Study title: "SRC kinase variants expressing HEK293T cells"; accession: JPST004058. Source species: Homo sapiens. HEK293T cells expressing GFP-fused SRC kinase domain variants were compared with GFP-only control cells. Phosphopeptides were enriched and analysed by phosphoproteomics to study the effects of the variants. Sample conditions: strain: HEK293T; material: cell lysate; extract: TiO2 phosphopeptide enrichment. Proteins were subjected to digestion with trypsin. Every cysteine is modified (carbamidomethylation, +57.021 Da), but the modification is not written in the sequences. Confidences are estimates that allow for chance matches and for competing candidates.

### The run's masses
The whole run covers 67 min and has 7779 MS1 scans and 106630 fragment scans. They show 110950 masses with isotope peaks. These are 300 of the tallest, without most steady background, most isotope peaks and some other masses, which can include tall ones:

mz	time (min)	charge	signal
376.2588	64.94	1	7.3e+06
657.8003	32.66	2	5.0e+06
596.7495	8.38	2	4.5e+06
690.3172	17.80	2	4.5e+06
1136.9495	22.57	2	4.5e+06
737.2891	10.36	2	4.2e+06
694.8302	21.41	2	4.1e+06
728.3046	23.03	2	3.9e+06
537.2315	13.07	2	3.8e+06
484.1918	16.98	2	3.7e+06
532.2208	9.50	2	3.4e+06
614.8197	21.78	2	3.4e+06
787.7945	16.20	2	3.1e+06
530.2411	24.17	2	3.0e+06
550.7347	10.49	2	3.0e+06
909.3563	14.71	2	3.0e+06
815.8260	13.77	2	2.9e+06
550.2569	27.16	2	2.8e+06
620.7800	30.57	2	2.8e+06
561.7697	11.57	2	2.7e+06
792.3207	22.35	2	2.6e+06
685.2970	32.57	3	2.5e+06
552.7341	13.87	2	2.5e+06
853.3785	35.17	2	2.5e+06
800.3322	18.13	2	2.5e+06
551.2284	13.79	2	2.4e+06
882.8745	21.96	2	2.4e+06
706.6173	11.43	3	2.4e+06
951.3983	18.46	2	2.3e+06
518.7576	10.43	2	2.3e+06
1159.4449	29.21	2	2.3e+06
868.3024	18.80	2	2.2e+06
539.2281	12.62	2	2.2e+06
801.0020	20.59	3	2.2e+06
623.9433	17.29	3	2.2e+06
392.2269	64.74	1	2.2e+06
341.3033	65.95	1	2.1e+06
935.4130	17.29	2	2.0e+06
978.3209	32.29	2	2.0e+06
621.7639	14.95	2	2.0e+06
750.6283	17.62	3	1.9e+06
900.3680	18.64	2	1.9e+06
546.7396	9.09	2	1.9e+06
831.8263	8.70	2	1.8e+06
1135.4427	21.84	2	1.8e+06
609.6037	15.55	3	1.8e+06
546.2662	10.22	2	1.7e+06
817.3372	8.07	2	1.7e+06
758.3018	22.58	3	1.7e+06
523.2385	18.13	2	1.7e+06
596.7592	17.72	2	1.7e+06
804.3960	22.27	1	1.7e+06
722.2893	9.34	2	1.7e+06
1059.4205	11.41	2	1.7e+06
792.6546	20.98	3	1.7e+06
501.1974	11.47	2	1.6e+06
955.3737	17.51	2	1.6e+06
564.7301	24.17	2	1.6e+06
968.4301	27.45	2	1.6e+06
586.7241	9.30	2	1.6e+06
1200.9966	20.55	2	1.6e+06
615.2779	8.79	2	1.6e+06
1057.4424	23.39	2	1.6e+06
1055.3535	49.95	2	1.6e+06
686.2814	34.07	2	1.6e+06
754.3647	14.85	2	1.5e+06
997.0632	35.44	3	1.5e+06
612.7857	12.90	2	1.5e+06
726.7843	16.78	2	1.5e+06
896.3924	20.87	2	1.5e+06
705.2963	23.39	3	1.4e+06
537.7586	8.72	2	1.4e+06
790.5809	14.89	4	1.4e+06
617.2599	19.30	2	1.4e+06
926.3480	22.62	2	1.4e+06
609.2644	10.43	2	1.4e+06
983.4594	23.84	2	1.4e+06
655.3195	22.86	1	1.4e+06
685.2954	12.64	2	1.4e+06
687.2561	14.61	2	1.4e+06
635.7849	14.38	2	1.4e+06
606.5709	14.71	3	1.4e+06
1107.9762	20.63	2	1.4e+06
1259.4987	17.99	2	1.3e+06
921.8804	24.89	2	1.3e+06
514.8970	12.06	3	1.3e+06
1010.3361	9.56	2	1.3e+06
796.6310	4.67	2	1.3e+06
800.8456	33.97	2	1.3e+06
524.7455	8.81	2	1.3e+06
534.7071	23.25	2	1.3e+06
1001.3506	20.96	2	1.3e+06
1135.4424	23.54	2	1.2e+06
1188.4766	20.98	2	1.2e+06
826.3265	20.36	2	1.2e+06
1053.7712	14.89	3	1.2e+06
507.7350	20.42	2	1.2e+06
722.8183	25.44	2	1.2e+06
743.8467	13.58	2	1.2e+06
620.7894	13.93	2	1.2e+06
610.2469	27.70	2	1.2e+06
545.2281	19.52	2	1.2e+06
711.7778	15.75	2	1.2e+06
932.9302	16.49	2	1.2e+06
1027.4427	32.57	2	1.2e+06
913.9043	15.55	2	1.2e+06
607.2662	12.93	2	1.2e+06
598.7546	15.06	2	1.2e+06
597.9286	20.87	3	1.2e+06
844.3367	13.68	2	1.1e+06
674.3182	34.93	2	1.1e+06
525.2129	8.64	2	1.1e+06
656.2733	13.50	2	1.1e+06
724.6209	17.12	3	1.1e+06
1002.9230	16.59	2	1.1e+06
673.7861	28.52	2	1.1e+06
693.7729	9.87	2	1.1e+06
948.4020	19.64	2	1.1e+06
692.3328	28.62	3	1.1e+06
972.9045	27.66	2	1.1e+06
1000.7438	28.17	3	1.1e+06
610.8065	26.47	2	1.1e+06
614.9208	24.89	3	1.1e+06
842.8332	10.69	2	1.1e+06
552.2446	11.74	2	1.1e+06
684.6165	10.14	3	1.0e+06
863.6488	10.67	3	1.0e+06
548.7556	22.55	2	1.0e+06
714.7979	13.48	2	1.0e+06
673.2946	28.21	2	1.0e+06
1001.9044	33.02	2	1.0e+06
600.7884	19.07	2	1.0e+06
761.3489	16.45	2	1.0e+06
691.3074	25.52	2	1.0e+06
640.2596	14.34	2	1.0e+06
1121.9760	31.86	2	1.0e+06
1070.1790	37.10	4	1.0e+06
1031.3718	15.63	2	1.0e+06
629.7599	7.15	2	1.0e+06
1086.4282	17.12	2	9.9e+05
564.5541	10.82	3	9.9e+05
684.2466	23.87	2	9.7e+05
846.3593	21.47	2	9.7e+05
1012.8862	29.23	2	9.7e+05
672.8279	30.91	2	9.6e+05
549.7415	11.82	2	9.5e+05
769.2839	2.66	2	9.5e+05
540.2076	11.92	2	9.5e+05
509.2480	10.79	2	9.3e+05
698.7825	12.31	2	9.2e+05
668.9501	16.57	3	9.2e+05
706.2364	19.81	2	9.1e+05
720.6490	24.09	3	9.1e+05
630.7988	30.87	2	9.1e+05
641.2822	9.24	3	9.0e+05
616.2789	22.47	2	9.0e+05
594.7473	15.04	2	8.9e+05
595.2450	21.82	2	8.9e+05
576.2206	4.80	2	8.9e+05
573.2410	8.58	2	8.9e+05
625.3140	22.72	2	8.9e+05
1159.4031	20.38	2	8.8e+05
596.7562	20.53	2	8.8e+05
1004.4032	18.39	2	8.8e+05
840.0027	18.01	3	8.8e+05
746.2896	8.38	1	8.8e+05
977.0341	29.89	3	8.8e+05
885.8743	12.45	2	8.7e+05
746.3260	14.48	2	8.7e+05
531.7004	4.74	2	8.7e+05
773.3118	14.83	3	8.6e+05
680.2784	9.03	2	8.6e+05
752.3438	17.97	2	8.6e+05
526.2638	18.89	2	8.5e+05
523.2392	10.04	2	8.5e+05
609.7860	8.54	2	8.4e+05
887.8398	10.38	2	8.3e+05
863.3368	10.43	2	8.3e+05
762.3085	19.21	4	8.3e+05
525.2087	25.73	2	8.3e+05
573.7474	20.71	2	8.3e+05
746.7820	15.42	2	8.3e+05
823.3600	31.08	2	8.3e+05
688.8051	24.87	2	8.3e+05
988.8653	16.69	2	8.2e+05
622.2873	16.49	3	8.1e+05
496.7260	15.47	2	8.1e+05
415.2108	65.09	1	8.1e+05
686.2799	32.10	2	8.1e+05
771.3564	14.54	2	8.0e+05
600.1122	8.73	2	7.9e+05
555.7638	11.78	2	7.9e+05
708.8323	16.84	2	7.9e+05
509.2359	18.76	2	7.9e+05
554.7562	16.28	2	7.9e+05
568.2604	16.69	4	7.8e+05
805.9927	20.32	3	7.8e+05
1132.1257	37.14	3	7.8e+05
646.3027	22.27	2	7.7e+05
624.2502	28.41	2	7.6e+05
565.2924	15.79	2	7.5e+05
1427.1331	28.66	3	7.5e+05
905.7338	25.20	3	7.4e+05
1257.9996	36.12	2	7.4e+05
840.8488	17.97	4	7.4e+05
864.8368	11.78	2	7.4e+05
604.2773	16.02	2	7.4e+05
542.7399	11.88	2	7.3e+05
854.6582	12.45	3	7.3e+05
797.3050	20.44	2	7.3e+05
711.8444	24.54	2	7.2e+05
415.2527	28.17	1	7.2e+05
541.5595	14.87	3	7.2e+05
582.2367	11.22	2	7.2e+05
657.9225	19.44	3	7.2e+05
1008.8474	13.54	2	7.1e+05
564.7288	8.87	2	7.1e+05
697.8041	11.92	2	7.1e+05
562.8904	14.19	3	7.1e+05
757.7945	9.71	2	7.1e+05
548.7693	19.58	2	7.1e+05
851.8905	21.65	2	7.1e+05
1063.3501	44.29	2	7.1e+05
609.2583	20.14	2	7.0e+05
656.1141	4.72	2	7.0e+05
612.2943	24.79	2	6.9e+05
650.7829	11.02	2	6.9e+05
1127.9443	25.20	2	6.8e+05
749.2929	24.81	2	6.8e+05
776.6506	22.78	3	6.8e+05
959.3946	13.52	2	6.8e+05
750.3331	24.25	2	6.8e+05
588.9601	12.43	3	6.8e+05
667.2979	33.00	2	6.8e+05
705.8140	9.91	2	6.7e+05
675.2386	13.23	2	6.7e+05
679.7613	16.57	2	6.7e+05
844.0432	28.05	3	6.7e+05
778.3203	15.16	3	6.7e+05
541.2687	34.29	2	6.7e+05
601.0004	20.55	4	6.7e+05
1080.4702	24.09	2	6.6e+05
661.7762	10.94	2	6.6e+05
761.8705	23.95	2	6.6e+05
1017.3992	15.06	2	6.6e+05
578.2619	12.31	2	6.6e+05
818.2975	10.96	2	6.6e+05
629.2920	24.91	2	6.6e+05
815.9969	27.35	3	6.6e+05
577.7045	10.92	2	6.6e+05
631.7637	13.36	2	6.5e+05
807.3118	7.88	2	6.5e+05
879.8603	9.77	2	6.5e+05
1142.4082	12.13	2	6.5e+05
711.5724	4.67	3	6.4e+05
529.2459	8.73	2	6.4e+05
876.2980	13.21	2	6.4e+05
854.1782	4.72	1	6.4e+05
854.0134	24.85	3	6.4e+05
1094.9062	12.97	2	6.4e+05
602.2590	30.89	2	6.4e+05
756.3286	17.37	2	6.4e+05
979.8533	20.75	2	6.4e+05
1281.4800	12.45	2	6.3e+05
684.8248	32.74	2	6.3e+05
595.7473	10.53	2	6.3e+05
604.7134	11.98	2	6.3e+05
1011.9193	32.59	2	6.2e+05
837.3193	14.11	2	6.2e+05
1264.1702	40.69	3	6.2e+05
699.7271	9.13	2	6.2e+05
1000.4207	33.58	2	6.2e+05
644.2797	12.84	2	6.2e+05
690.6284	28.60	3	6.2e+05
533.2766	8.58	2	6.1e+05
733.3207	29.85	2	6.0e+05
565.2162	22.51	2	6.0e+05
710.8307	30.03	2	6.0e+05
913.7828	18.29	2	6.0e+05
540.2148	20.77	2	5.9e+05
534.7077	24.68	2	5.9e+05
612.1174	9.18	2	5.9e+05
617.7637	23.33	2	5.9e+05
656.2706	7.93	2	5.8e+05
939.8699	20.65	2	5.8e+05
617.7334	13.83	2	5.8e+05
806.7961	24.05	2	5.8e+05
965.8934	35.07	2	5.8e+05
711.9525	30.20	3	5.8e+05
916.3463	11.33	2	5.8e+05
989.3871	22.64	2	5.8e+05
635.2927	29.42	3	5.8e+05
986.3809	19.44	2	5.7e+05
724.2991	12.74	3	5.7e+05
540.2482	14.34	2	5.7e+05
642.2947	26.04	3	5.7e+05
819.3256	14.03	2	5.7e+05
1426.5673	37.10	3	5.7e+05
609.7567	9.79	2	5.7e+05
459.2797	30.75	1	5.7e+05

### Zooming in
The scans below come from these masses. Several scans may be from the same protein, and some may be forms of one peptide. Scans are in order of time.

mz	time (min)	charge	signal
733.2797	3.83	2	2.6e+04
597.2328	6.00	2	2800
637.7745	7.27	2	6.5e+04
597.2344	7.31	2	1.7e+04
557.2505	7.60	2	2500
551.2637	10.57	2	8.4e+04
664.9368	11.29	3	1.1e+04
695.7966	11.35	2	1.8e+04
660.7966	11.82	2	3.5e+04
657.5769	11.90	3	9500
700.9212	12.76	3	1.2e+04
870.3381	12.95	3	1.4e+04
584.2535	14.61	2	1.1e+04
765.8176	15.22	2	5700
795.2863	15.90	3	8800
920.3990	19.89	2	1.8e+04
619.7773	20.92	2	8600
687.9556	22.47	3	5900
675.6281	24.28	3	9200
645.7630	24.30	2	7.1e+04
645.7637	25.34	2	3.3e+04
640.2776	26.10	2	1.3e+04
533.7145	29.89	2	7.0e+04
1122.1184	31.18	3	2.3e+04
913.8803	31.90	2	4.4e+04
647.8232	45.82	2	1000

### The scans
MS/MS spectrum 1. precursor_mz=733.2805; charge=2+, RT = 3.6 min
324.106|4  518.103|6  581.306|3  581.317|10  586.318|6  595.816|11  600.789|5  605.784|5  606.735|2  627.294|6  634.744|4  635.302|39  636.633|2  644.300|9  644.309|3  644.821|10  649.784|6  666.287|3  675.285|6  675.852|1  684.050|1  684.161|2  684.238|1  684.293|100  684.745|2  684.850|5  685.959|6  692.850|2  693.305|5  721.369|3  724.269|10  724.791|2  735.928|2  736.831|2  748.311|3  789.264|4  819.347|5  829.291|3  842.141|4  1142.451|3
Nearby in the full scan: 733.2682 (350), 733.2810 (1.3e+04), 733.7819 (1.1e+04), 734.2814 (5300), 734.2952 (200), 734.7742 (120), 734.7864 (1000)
Peptide candidates:
1) S(ph)RS(ph)RAS(ph)PATHR	very strong
Source protein: Serine/arginine repetitive matrix protein 2 (SRRM2, Q9UQ35)
Annotation: y5 = 581.317 | y6 = 748.311 | y7 = 819.347 | y9 = 1142.451 | y10^2+ = 649.784 | b2 = 324.106 | y7-H3PO4 = 721.369 | y10-H3PO4^2+ = 600.789 | prec-H3PO4^2+ = 684.293 | prec-H2O^2+ = 724.269

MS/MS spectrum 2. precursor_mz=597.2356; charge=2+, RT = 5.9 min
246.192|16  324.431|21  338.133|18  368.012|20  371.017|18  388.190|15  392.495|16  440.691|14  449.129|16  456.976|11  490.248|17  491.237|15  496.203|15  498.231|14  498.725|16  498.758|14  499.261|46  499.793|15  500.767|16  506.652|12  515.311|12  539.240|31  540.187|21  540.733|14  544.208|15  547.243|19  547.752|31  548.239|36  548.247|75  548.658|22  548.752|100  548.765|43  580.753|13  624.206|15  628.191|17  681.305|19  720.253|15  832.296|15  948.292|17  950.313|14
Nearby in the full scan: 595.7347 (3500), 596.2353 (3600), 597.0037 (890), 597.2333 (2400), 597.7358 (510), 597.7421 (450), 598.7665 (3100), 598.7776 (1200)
Peptide candidates:
1) SRSGS(ph)S(ph)PEVK	very weak
2) S(ph)RSGSS(ph)PEVK	very weak
3) SRS(ph)GSS(ph)PEVK	very weak
4) S(ph)RSGS(ph)SPEVK	very weak
Source protein: Serine/arginine repetitive matrix protein 2 (SRRM2, Q9UQ35), if the peptide is right
Annotation, taking the likeliest candidate: y8 = 950.313 | b4 = 388.190 | b8 = 948.292 | b6-H3PO4 = 624.206 | prec-H3PO4^2+ = 548.247 | prec-H3PO4^2+ isotope = 548.752

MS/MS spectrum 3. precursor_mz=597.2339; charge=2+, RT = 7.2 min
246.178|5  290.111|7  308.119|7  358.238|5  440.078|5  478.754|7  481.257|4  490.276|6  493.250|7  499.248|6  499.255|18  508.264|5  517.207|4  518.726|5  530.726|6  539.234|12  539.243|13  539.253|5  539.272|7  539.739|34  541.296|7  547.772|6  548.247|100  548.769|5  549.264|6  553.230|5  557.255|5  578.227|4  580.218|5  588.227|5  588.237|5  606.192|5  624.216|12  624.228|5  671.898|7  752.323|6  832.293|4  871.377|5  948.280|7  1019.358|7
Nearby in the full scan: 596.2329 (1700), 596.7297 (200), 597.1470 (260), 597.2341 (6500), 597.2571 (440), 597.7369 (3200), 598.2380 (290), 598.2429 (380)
Peptide candidates:
1) S(ph)RSGSS(ph)PEVK	weak
2) SRS(ph)GSS(ph)PEVK	very weak
3) SRSGS(ph)S(ph)PEVK	very weak
Source protein: Serine/arginine repetitive matrix protein 2 (SRRM2, Q9UQ35), if the peptide is right
Annotation, taking the likeliest candidate: y2 = 246.178 | b8 = 948.280 | y5-H3PO4 = 541.296 | b6-H3PO4 = 624.216 | prec-H3PO4^2+ = 548.247 | prec-H2O^2+ = 588.227

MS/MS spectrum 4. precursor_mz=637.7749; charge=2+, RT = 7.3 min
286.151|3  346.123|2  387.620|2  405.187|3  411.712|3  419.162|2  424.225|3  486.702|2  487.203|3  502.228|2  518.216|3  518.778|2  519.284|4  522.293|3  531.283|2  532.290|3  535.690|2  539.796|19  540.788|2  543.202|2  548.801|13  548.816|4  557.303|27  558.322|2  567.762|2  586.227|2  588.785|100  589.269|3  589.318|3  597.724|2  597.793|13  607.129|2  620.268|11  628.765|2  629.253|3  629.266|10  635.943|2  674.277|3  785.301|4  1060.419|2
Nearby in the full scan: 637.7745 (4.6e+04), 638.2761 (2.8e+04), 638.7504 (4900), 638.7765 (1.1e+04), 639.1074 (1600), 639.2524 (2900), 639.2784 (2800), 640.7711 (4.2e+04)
Peptide candidates:
1) GRS(ph)RT(ph)PPTSR	weak
Source protein: Serine/arginine repetitive matrix protein 2 (SRRM2, Q9UQ35), if the peptide is right
Annotation: y5 = 557.303 | b5-H3PO4 = 620.268 | prec-H3PO4^2+ = 588.785 | prec-H2O^2+ = 628.765 | prec-NH3^2+ = 629.266

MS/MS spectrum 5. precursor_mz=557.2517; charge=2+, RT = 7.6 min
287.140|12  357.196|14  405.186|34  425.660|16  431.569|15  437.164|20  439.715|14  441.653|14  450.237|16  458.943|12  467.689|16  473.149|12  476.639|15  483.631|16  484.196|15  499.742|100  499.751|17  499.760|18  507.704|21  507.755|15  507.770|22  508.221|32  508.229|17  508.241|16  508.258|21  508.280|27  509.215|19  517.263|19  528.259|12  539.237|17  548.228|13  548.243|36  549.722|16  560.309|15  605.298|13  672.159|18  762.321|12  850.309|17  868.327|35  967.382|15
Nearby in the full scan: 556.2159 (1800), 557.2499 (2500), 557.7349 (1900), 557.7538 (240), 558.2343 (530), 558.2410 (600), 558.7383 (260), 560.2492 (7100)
Peptide candidates:
1) SRSGSS(ph)PEVK	very weak
2) S(ph)RSGSSPEVK	very weak
3) SRSGS(ph)SPEVK	very weak
4) SRS(ph)GSSPEVK	very weak
Source protein: Serine/arginine repetitive matrix protein 2 (SRRM2, Q9UQ35), if the peptide is right
Annotation, taking the likeliest candidate: b8 = 868.327 | b9 = 967.382 | b9^2+ = 484.196 | b8-H2O = 850.309 | b8-H2O^2+ = 425.660 | prec-H3PO4^2+ = 508.258 | prec-H2O^2+ = 548.243

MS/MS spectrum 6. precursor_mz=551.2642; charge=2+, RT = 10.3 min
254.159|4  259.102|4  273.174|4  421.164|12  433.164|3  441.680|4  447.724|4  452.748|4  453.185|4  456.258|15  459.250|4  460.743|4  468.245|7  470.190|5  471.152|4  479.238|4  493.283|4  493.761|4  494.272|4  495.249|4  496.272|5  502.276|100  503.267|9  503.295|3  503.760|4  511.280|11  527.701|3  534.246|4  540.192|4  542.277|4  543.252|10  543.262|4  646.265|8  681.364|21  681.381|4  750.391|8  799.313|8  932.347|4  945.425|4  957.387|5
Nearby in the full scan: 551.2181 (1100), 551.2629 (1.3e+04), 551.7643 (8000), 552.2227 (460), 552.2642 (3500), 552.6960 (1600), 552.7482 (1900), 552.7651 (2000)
Peptide candidates:
1) PRS(ph)PQPPSR	weak
2) RPS(ph)PQPSPR	very weak
Annotation, taking the likeliest candidate: y4 = 456.258 | y6 = 681.364 | b2 = 254.159 | b3 = 421.164 | b5 = 646.265 | y7-H3PO4 = 750.391 | prec-H3PO4^2+ = 502.276

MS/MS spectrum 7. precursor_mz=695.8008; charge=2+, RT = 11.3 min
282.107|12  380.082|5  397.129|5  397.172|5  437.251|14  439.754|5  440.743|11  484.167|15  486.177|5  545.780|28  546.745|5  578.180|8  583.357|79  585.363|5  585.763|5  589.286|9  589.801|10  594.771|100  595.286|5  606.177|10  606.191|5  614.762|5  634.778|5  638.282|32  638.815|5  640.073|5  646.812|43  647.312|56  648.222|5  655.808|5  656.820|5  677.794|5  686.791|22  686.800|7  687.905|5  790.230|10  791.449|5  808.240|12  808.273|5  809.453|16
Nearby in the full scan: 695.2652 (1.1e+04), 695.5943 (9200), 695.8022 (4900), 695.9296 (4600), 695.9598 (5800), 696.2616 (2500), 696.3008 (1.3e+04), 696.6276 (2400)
Peptide candidates:
1) DSPDS(ph)PEPPNKK	moderate
Source protein: Integrator complex subunit 13 (INTS13, Q9NVM9), if the peptide is right
Annotation: y5 = 583.357 | y7 = 809.453 | y10^2+ = 594.771 | y11^2+ = 638.282 | b7 = 808.240 | y7-H2O = 791.449 | y10-H3PO4^2+ = 545.780 | y10-H2O^2+ = 585.763 | b3-H2O = 282.107 | b5-H3PO4 = 484.167 | b7-H2O = 790.230 | prec-H3PO4^2+ = 646.812 | prec-H2O^2+ = 686.791 | PPNK internal = 437.251 | PDS(ph)PE internal = 606.177 | prec-H3PO4^2+ isotope = 647.312

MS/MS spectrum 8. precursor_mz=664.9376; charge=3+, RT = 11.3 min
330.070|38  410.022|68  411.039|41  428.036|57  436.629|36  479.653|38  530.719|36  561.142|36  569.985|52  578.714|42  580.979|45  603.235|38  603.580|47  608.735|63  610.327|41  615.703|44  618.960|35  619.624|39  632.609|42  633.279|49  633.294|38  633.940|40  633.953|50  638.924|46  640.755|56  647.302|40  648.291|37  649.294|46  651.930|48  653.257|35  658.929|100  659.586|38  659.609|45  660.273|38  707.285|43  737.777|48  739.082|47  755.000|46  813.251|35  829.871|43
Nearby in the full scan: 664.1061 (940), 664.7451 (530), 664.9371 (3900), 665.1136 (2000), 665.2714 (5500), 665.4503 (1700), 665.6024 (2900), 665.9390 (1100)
Peptide candidates:
1) ADRESRY(ph)EEEEEQSR	weak
Source protein: FACT complex subunit SPT16 (SUPT16H, Q9Y5B9), if the peptide is right
Annotation: y5 = 648.291 | b9^2+ = 608.735 | b11^2+ = 737.777 | prec-H2O^3+ = 658.929

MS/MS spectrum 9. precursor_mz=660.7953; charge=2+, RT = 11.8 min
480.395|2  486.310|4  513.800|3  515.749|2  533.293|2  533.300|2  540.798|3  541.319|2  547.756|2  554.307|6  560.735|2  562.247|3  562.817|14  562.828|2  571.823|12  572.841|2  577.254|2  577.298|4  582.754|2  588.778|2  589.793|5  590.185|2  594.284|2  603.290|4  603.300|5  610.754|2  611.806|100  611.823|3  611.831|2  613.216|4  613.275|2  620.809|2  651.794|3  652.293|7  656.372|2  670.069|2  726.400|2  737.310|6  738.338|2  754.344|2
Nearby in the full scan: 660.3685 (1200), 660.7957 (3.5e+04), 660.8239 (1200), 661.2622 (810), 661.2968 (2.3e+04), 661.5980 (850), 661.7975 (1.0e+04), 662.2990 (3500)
Peptide candidates:
1) S(ph)RSRTS(ph)PITR	moderate
2) SRS(ph)RTS(ph)PITR	very weak
3) S(ph)RSRT(ph)SPITR	very weak
Source protein: Serine/arginine repetitive matrix protein 2 (SRRM2, Q9UQ35)
Annotation, taking the likeliest candidate: y4 = 486.310 | y6 = 754.344 | y9^2+ = 577.298 | y6-H3PO4 = 656.372 | b6-H3PO4 = 737.310 | prec-H3PO4^2+ = 611.806 | prec-H2O^2+ = 651.794 | prec-NH3^2+ = 652.293

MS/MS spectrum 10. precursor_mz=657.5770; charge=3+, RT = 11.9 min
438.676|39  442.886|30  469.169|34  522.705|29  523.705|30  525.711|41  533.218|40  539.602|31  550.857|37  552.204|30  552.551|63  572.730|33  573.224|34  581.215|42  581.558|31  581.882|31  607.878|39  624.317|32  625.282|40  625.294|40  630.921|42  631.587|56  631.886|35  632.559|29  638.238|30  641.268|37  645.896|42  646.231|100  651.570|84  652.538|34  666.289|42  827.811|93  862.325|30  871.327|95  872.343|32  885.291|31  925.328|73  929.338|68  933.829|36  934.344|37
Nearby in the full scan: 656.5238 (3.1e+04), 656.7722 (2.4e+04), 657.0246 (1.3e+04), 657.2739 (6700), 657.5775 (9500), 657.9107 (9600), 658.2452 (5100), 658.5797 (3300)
Peptide candidates:
1) NDSGDHSDHMHY(ph)YQGK	very weak
2) NDSGDHSDHMHYY(ph)QGK	very weak
Source protein: RNA-binding protein 6 (RBM6, P78332), if the peptide is right
Annotation, taking the likeliest candidate: y13^2+ = 827.811 | y13^3+ = 552.204 | y14^2+ = 871.327 | y14^3+ = 581.215 | y14-H2O^2+ = 862.325 | prec-H2O^3+ = 651.570

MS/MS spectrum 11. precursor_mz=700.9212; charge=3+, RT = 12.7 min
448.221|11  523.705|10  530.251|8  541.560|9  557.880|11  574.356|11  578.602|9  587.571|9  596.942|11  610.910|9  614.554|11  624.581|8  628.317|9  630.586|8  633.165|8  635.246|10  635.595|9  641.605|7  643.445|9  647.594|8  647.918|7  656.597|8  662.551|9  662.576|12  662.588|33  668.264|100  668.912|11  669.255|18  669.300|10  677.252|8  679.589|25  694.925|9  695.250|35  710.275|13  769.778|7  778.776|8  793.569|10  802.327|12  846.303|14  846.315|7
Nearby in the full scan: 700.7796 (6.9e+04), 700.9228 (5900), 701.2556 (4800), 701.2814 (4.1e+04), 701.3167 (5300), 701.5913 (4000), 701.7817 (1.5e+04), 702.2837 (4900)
Peptide candidates:
1) DGSGT(ph)PSRHS(ph)LSGSS(ph)PGM(ox)K	very weak
2) DGS(ph)GTPSRHS(ph)LSGSS(ph)PGM(ox)K	very weak
3) DGSGT(ph)PS(ph)RHSLSGSS(ph)PGM(ox)K	very weak
Source protein: Serine/arginine repetitive matrix protein 2 (SRRM2, Q9UQ35), if the peptide is right
Annotation, taking the likeliest candidate: y4 = 448.221 | y8 = 846.303 | y12^2+ = 710.275 | y14^2+ = 802.327 | y18^3+ = 662.576 | prec-H3PO4^3+ = 668.264 | prec-CH4SO^3+ = 679.589 | prec-H2O^3+ = 694.925 | prec-NH3^3+ = 695.250

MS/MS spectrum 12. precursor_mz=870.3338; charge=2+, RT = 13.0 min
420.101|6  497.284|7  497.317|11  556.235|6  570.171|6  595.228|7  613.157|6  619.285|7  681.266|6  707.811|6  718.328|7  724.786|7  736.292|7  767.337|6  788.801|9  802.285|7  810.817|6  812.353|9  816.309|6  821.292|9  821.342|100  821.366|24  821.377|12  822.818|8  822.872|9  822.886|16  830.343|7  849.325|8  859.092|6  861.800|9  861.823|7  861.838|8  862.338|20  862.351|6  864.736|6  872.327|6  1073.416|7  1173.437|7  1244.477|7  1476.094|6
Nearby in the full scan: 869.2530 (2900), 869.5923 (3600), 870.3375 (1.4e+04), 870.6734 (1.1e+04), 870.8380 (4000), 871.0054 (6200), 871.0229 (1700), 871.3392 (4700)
Peptide candidates:
1) YEEEEEQSRS(ph)MSR	very weak
2) YEEEEEQSRSMS(ph)R	very weak
3) YEEEEEQS(ph)RSMSR	very weak
Source protein: FACT complex subunit SPT16 (SUPT16H, Q9Y5B9), if the peptide is right
Annotation, taking the likeliest candidate: y9^2+ = 595.228 | y12^2+ = 788.801 | prec-H3PO4^2+ = 821.342 | prec-NH3^2+ = 861.823

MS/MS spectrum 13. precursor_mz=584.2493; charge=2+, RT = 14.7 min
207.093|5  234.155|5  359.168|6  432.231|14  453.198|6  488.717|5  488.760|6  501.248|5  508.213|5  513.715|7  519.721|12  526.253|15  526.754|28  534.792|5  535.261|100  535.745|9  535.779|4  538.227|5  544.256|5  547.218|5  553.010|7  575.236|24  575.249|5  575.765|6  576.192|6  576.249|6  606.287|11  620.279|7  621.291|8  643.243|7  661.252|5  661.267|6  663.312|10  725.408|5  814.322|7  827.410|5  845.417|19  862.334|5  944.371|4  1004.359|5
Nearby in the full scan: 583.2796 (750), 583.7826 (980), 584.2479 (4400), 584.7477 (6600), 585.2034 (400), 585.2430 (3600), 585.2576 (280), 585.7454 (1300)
Peptide candidates:
1) HSLS(ph)GSSPGMK	weak
2) HS(ph)LSGSSPGMK	very weak
3) HSLSGSS(ph)PGMK	very weak
Source protein: Serine/arginine repetitive matrix protein 2 (SRRM2, Q9UQ35)
Annotation, taking the likeliest candidate: y4 = 432.231 | y6 = 606.287 | y7 = 663.312 | y5-H2O = 501.248 | y9-H3PO4 = 845.417 | prec-H3PO4^2+ = 535.261 | prec-H2O^2+ = 575.236

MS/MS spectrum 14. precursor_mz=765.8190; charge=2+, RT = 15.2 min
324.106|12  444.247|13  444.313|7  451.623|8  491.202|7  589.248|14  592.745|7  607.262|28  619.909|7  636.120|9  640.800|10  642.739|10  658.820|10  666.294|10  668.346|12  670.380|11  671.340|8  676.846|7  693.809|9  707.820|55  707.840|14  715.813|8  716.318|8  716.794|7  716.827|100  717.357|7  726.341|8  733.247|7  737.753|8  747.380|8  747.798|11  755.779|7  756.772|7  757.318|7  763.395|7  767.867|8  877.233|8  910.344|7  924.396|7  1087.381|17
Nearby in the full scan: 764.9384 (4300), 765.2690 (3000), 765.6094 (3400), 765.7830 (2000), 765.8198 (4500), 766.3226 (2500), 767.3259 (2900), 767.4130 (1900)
Peptide candidates:
1) RS(ph)PSVSS(ph)PEPAEK	weak
2) RS(ph)PSVS(ph)SPEPAEK	very weak
Source protein: Serine/arginine repetitive matrix protein 2 (SRRM2, Q9UQ35)
Annotation, taking the likeliest candidate: y4 = 444.247 | b2 = 324.106 | b5 = 607.262 | b9 = 1087.381 | b5-H2O = 589.248 | prec-H3PO4^2+ = 716.827

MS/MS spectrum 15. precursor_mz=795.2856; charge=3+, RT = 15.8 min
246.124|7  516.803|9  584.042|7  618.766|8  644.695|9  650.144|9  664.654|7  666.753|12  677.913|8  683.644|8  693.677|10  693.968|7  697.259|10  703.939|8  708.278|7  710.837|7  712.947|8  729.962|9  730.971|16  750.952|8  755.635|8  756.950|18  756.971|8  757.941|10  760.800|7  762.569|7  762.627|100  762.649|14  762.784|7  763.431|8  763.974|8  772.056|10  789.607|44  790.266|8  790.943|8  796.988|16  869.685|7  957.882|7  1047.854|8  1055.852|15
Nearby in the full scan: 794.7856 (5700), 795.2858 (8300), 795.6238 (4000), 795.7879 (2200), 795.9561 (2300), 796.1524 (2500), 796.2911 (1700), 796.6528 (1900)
Peptide candidates:
1) CLT(ph)PQRERSGS(ph)ES(ph)S(ph)VDQK	very weak
2) CLT(ph)PQRERS(ph)GSES(ph)S(ph)VDQK	very weak
3) CLT(ph)PQRERS(ph)GS(ph)ES(ph)SVDQK	very weak
4) CLT(ph)PQRERS(ph)GS(ph)ESS(ph)VDQK	very weak
Source protein: Serine/arginine repetitive matrix protein 2 (SRRM2, Q9UQ35), if the peptide is right
Annotation, taking the likeliest candidate: y16^2+ = 1055.852 | a2 = 246.124 | prec-H3PO4^3+ = 762.627 | prec-NH3^3+ = 789.607

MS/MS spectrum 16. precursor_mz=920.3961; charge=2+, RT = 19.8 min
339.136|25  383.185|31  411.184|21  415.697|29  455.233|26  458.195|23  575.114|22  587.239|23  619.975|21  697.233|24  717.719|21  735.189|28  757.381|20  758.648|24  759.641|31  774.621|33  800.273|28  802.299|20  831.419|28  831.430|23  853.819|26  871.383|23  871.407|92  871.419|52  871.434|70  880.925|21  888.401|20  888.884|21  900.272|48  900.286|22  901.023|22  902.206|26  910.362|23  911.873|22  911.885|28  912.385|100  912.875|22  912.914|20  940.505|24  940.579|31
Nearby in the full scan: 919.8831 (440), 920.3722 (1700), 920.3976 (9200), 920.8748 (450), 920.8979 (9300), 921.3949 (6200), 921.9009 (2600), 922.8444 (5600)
Peptide candidates:
1) NHSGS(ph)RT(ph)PPVALNSSR	very weak
2) NHS(ph)GSRT(ph)PPVALNSSR	very weak
Source protein: Serine/arginine repetitive matrix protein 2 (SRRM2, Q9UQ35), if the peptide is right
Annotation, taking the likeliest candidate: y9 = 940.505 | b3 = 339.136 | b7 = 900.272 | b7-H3PO4 = 802.299 | prec-H3PO4^2+ = 871.407 | prec-NH3^2+ = 911.885

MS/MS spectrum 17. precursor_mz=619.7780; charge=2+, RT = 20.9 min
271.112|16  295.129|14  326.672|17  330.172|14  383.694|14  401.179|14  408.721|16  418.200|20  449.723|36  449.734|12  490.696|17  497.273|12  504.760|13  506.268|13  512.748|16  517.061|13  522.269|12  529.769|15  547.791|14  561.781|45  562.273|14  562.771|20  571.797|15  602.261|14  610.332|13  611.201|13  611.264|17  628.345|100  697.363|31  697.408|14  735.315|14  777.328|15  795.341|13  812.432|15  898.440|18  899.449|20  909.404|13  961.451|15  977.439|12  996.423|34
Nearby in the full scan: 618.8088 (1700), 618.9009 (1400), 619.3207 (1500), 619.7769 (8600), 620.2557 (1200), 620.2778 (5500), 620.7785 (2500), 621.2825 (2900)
Peptide candidates:
1) ELSNS(ph)PLREN	very strong
Source protein: Serine/arginine repetitive matrix protein 2 (SRRM2, Q9UQ35)
Annotation: y3 = 418.200 | y5 = 628.345 | y6 = 795.341 | y8 = 996.423 | b3 = 330.172 | b5 = 611.201 | b8 = 977.439 | y3-NH3 = 401.179 | y5-H2O = 610.332 | y6-H3PO4 = 697.363 | y6-H2O = 777.328 | y8-H3PO4 = 898.440 | y8-H3PO4^2+ = 449.723 | y9-H3PO4^2+ = 506.268 | b9-H3PO4^2+ = 504.760 | prec-NH3^2+ = 611.264 | y8-H3PO4 isotope = 899.449

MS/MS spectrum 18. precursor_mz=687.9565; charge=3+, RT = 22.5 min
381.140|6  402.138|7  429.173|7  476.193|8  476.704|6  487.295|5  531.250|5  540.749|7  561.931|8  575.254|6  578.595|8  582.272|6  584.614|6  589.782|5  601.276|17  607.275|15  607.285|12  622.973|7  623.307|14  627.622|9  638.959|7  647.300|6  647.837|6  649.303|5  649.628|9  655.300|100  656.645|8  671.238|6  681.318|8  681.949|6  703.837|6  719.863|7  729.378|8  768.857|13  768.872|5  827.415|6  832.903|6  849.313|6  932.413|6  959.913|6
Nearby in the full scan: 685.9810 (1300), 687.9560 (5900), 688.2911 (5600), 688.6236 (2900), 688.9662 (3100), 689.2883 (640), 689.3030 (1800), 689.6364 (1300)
Peptide candidates:
1) S(ph)GSSQELDVKPSAS(ph)PQER	very weak
2) SGSS(ph)QELDVKPSAS(ph)PQER	very weak
3) SGS(ph)SQELDVKPSAS(ph)PQER	very weak
Source protein: Serine/arginine repetitive matrix protein 2 (SRRM2, Q9UQ35), if the peptide is right
Annotation, taking the likeliest candidate: y8^2+ = 476.193 | y10^2+ = 589.782 | y11^2+ = 647.300 | y12^2+ = 703.837 | y9-H2O^2+ = 531.250 | b5-H3PO4 = 429.173 | prec-H3PO4^3+ = 655.300 | prec-H2O^3+ = 681.949

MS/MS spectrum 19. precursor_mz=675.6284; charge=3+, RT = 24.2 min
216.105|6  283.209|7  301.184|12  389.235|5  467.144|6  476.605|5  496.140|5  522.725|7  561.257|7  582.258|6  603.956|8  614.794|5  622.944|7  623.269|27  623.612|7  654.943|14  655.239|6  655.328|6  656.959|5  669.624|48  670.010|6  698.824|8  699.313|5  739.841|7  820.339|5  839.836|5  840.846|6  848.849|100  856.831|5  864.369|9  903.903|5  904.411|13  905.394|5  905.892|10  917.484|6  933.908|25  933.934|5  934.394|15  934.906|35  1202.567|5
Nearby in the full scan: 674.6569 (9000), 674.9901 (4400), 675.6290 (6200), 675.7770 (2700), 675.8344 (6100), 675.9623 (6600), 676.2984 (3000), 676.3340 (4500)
Peptide candidates:
1) GTGLGY(ph)GHPGLASSEEAEGR	strong
Source protein: RNA-binding protein 6 (RBM6, P78332)
Annotation: y5 = 561.257 | y8 = 864.369 | y12 = 1202.567 | y14^2+ = 698.824 | y15^2+ = 820.339 | y16^2+ = 848.849 | y17^2+ = 905.394 | y18^2+ = 933.908 | y16-H2O^2+ = 839.836 | prec-H2O^3+ = 669.624 | y17^2+ isotope = 905.892

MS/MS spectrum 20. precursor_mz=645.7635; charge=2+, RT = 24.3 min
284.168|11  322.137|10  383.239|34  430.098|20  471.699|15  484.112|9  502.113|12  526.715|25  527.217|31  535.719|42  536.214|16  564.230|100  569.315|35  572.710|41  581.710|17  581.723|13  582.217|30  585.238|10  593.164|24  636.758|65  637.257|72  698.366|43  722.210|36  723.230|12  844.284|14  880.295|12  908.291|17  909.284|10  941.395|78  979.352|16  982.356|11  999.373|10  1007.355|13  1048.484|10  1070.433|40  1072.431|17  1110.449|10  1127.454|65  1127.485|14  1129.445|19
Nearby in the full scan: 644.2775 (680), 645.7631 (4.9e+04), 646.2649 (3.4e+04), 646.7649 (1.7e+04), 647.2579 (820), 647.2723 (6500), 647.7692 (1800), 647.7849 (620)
Peptide candidates:
1) YGEY(ph)EWVHK	very strong
Source protein: Ribosome production factor 1 (RPF1, Q9H9Y2)
Annotation: y2 = 284.168 | y3 = 383.239 | y4 = 569.315 | y5 = 698.366 | y6 = 941.395 | y7 = 1070.433 | y7^2+ = 535.719 | y8 = 1127.454 | y8^2+ = 564.230 | b4 = 593.164 | b5 = 722.210 | b6 = 908.291 | b7 = 1007.355 | b8^2+ = 572.710 | y7-H2O^2+ = 526.715 | a3 = 322.137 | a6 = 880.295 | a7 = 979.352 | prec-H2O^2+ = 636.758 | prec-NH3^2+ = 637.257 | GEY(ph) internal = 430.098 | y7-H2O^2+ isotope = 527.217

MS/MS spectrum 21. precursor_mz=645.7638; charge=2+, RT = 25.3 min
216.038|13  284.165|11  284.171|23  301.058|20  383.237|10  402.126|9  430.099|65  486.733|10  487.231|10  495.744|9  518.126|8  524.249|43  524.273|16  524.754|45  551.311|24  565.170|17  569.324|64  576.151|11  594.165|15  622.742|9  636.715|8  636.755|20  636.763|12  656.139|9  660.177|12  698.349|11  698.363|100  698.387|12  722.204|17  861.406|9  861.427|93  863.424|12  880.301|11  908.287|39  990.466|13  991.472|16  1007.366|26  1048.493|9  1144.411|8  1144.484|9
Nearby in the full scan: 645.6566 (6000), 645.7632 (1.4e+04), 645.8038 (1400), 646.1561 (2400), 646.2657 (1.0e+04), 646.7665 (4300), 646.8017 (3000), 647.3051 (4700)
Same precursor as scan 20. A modification may sit on another residue here, which would move the fragments between the two sites. Recurring here: that scan's b5, b6, b7, y2, y3, y4 and y5.
Peptide candidates:
1) Y(ph)GEYEWVHK	very strong
Source protein: Ribosome production factor 1 (RPF1, Q9H9Y2)
Annotation: y2 = 284.171 | y3 = 383.237 | y4 = 569.324 | y5 = 698.363 | y6 = 861.427 | y7 = 990.466 | y7^2+ = 495.744 | y8^2+ = 524.249 | b2 = 301.058 | b3 = 430.099 | b5 = 722.204 | b6 = 908.287 | b7 = 1007.366 | b8 = 1144.411 | y4-H2O = 551.311 | y7-H2O^2+ = 486.733 | y7-NH3^2+ = 487.231 | a1 = 216.038 | prec-H2O^2+ = 636.755 | y8^2+ isotope = 524.754

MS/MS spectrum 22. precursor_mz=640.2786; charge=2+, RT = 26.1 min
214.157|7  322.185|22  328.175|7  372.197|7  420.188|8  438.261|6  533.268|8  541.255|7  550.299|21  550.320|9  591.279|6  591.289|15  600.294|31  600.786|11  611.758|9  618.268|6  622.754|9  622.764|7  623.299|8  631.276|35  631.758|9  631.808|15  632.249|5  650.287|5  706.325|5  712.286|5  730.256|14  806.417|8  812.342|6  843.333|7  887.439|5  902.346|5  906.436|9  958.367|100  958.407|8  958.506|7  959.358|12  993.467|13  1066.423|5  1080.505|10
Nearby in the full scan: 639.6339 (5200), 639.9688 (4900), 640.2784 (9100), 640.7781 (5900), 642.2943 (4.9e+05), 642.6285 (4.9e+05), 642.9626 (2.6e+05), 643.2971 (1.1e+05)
Peptide candidates:
1) GRGTY(ph)DLDFR	very strong
Source protein: RNA-binding protein 6 (RBM6, P78332)
Annotation: y2 = 322.185 | y4 = 550.299 | y8 = 1066.423 | y9^2+ = 611.758 | b4 = 372.197 | b6 = 730.256 | b7 = 843.333 | b8 = 958.367 | y3-NH3 = 420.188 | y4-NH3 = 533.268 | prec-H3PO4^2+ = 591.289 | prec-H2O^2+ = 631.276 | prec-NH3^2+ = 631.758

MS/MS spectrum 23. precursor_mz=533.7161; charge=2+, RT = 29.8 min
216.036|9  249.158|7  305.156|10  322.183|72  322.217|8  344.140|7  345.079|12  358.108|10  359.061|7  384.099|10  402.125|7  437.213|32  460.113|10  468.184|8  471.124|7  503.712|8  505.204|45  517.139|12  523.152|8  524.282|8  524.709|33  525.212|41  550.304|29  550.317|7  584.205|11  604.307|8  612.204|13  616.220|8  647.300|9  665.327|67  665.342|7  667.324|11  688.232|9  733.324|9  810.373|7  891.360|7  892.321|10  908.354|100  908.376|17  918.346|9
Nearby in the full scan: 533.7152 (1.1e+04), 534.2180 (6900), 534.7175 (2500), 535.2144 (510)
Compared with scan 22, the neutral mass is about 213.12 Da lighter. The peaks in common include that scan's y2 and y4. Moved by the same mass, divided by the ion's charge: scan 22's b6 to 517.139 (b4 here), y9^2+ to 505.204 (y7^2+ here).
Peptide candidates:
1) GTY(ph)DLDFR	very strong
Source protein: RNA-binding protein 6 (RBM6, P78332)
Annotation: y2 = 322.183 | y3 = 437.213 | y4 = 550.304 | y5 = 665.327 | y6 = 908.354 | y7^2+ = 505.204 | b4 = 517.139 | b7 = 892.321 | y2-NH3 = 305.156 | b3-H2O = 384.099 | b5-H2O = 612.204 | prec-H2O^2+ = 524.709 | prec-NH3^2+ = 525.212 | Y(ph)D internal = 359.061 | TY(ph)D internal = 460.113

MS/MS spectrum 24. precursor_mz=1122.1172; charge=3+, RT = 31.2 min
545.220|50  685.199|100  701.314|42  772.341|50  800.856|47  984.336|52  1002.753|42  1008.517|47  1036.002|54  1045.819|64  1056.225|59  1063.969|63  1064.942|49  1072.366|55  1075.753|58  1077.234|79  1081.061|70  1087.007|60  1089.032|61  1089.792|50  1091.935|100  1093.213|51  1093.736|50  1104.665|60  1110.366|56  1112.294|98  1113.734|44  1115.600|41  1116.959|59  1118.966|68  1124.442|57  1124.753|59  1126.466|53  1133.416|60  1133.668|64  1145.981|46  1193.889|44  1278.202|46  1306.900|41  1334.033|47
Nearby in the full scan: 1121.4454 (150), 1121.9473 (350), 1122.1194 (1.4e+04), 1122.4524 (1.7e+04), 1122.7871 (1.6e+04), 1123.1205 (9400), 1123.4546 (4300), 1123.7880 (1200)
Peptide candidates:
1) EGETQGVAFEHES(ph)PADFQNSQS(ph)PVQDQDK	very weak
2) EGETQGVAFEHESPADFQNS(ph)QS(ph)PVQDQDK	very weak
3) EGETQGVAFEHES(ph)PADFQNS(ph)QSPVQDQDK	very weak
Source protein: RNA-binding protein 6 (RBM6, P78332), if the peptide is right
Annotation, taking the likeliest candidate: y9 = 1124.442 | b5 = 545.220 | b7 = 701.314 | b8 = 772.341

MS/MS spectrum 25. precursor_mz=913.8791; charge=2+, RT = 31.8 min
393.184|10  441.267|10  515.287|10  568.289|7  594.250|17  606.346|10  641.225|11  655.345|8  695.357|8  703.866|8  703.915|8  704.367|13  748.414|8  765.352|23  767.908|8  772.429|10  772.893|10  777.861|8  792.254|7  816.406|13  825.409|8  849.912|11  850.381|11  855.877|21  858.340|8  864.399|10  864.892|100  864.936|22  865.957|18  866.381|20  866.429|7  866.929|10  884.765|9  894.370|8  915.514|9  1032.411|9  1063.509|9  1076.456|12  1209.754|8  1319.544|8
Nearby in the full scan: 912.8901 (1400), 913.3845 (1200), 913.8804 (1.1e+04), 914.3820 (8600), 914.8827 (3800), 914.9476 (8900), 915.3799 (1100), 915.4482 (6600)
Peptide candidates:
1) SS(ph)S(ph)PVTELASRS(ph)PIR	very weak
2) SSS(ph)PVT(ph)ELASRS(ph)PIR	very weak
3) S(ph)SS(ph)PVTELASRS(ph)PIR	very weak
4) S(ph)S(ph)SPVTELASRS(ph)PIR	very weak
Source protein: Serine/arginine repetitive matrix protein 2 (SRRM2, Q9UQ35), if the peptide is right
Annotation, taking the likeliest candidate: y7 = 866.429 | y8-H3PO4^2+ = 441.267 | y13-H2O^2+ = 777.861 | prec-H3PO4^2+ = 864.892

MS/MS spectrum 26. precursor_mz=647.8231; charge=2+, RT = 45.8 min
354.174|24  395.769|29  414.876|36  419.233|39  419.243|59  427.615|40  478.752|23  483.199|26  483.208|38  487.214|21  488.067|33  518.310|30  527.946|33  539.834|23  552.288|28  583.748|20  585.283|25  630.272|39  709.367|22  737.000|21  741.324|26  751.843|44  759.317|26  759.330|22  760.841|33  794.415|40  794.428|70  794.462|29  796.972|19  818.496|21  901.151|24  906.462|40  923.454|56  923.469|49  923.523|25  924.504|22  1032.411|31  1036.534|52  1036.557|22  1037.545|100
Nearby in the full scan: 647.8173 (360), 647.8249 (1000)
Peptide candidates:
1) EELEFEVPFR	very strong
Source protein: FACT complex subunit SPT16 (SUPT16H, Q9Y5B9)
Annotation: y3 = 419.243 | y4 = 518.310 | y6 = 794.415 | y7 = 923.469 | y8 = 1036.557 | b3-H2O = 354.174 | b4-H2O = 483.208 | b5-H2O = 630.272 | b6-H2O = 759.317

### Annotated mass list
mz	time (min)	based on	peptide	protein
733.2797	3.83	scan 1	S(ph)RS(ph)RAS(ph)PATHR	SRRM2
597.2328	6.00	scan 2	SRSGS(ph)S(ph)PEVK (only a guess)	SRRM2, if the peptide is right
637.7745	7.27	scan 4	GRS(ph)RT(ph)PPTSR (uncertain)	SRRM2, if the peptide is right
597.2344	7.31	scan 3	S(ph)RSGSS(ph)PEVK (only a guess)	SRRM2, if the peptide is right
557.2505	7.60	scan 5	SRSGSS(ph)PEVK (only a guess)	SRRM2, if the peptide is right
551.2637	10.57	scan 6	PRS(ph)PQPPSR (uncertain)	-
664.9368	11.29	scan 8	ADRESRY(ph)EEEEEQSR (uncertain)	SUPT16H, if the peptide is right
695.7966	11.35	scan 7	DSPDS(ph)PEPPNKK (uncertain)	INTS13, if the peptide is right
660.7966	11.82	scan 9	S(ph)RSRTS(ph)PITR (site uncertain)	SRRM2
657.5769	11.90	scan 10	NDSGDHSDHMHY(ph)YQGK (only a guess)	RBM6, if the peptide is right
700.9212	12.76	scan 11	DGSGT(ph)PSRHS(ph)LSGSS(ph)PGM(ox)K (only a guess)	SRRM2, if the peptide is right
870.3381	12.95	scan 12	YEEEEEQSRS(ph)MSR (only a guess)	SUPT16H, if the peptide is right
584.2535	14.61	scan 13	HSLS(ph)GSSPGMK (site uncertain)	SRRM2
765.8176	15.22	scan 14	RS(ph)PSVSS(ph)PEPAEK (site uncertain)	SRRM2
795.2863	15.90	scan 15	CLT(ph)PQRERSGS(ph)ES(ph)S(ph)VDQK (only a guess)	SRRM2, if the peptide is right
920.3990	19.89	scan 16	NHSGS(ph)RT(ph)PPVALNSSR (only a guess)	SRRM2, if the peptide is right
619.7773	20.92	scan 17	ELSNS(ph)PLREN	SRRM2
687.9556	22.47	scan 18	S(ph)GSSQELDVKPSAS(ph)PQER (only a guess)	SRRM2, if the peptide is right
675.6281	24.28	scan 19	GTGLGY(ph)GHPGLASSEEAEGR	RBM6
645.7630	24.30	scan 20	YGEY(ph)EWVHK	RPF1
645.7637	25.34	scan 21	Y(ph)GEYEWVHK	RPF1
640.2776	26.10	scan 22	GRGTY(ph)DLDFR	RBM6
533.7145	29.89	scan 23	GTY(ph)DLDFR	RBM6
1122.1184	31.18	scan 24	EGETQGVAFEHES(ph)PADFQNSQS(ph)PVQDQDK (only a guess)	RBM6, if the peptide is right
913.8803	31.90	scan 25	SS(ph)S(ph)PVTELASRS(ph)PIR (only a guess)	SRRM2, if the peptide is right
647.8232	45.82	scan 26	EELEFEVPFR	SUPT16H

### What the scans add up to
- Scans 1, 9, 13, 14 and 17: 5 peptides of Serine/arginine repetitive matrix protein 2 (SRRM2, Q9UQ35). These scans cover residues 1316-1325, 1457-1467, 1726-1738, 1864-1874 and 1970-1979 of its 2752 residues. Scans 2, 3, 4, 5, 11, 15, 16, 18 and 25 may belong here too.
- Scans 19, 22 and 23: 3 peptides of RNA-binding protein 6 (RBM6, P78332). These scans cover residues 177-186 and 1067-1086 of its 1123 residues. Scans 10 and 24 may belong here too.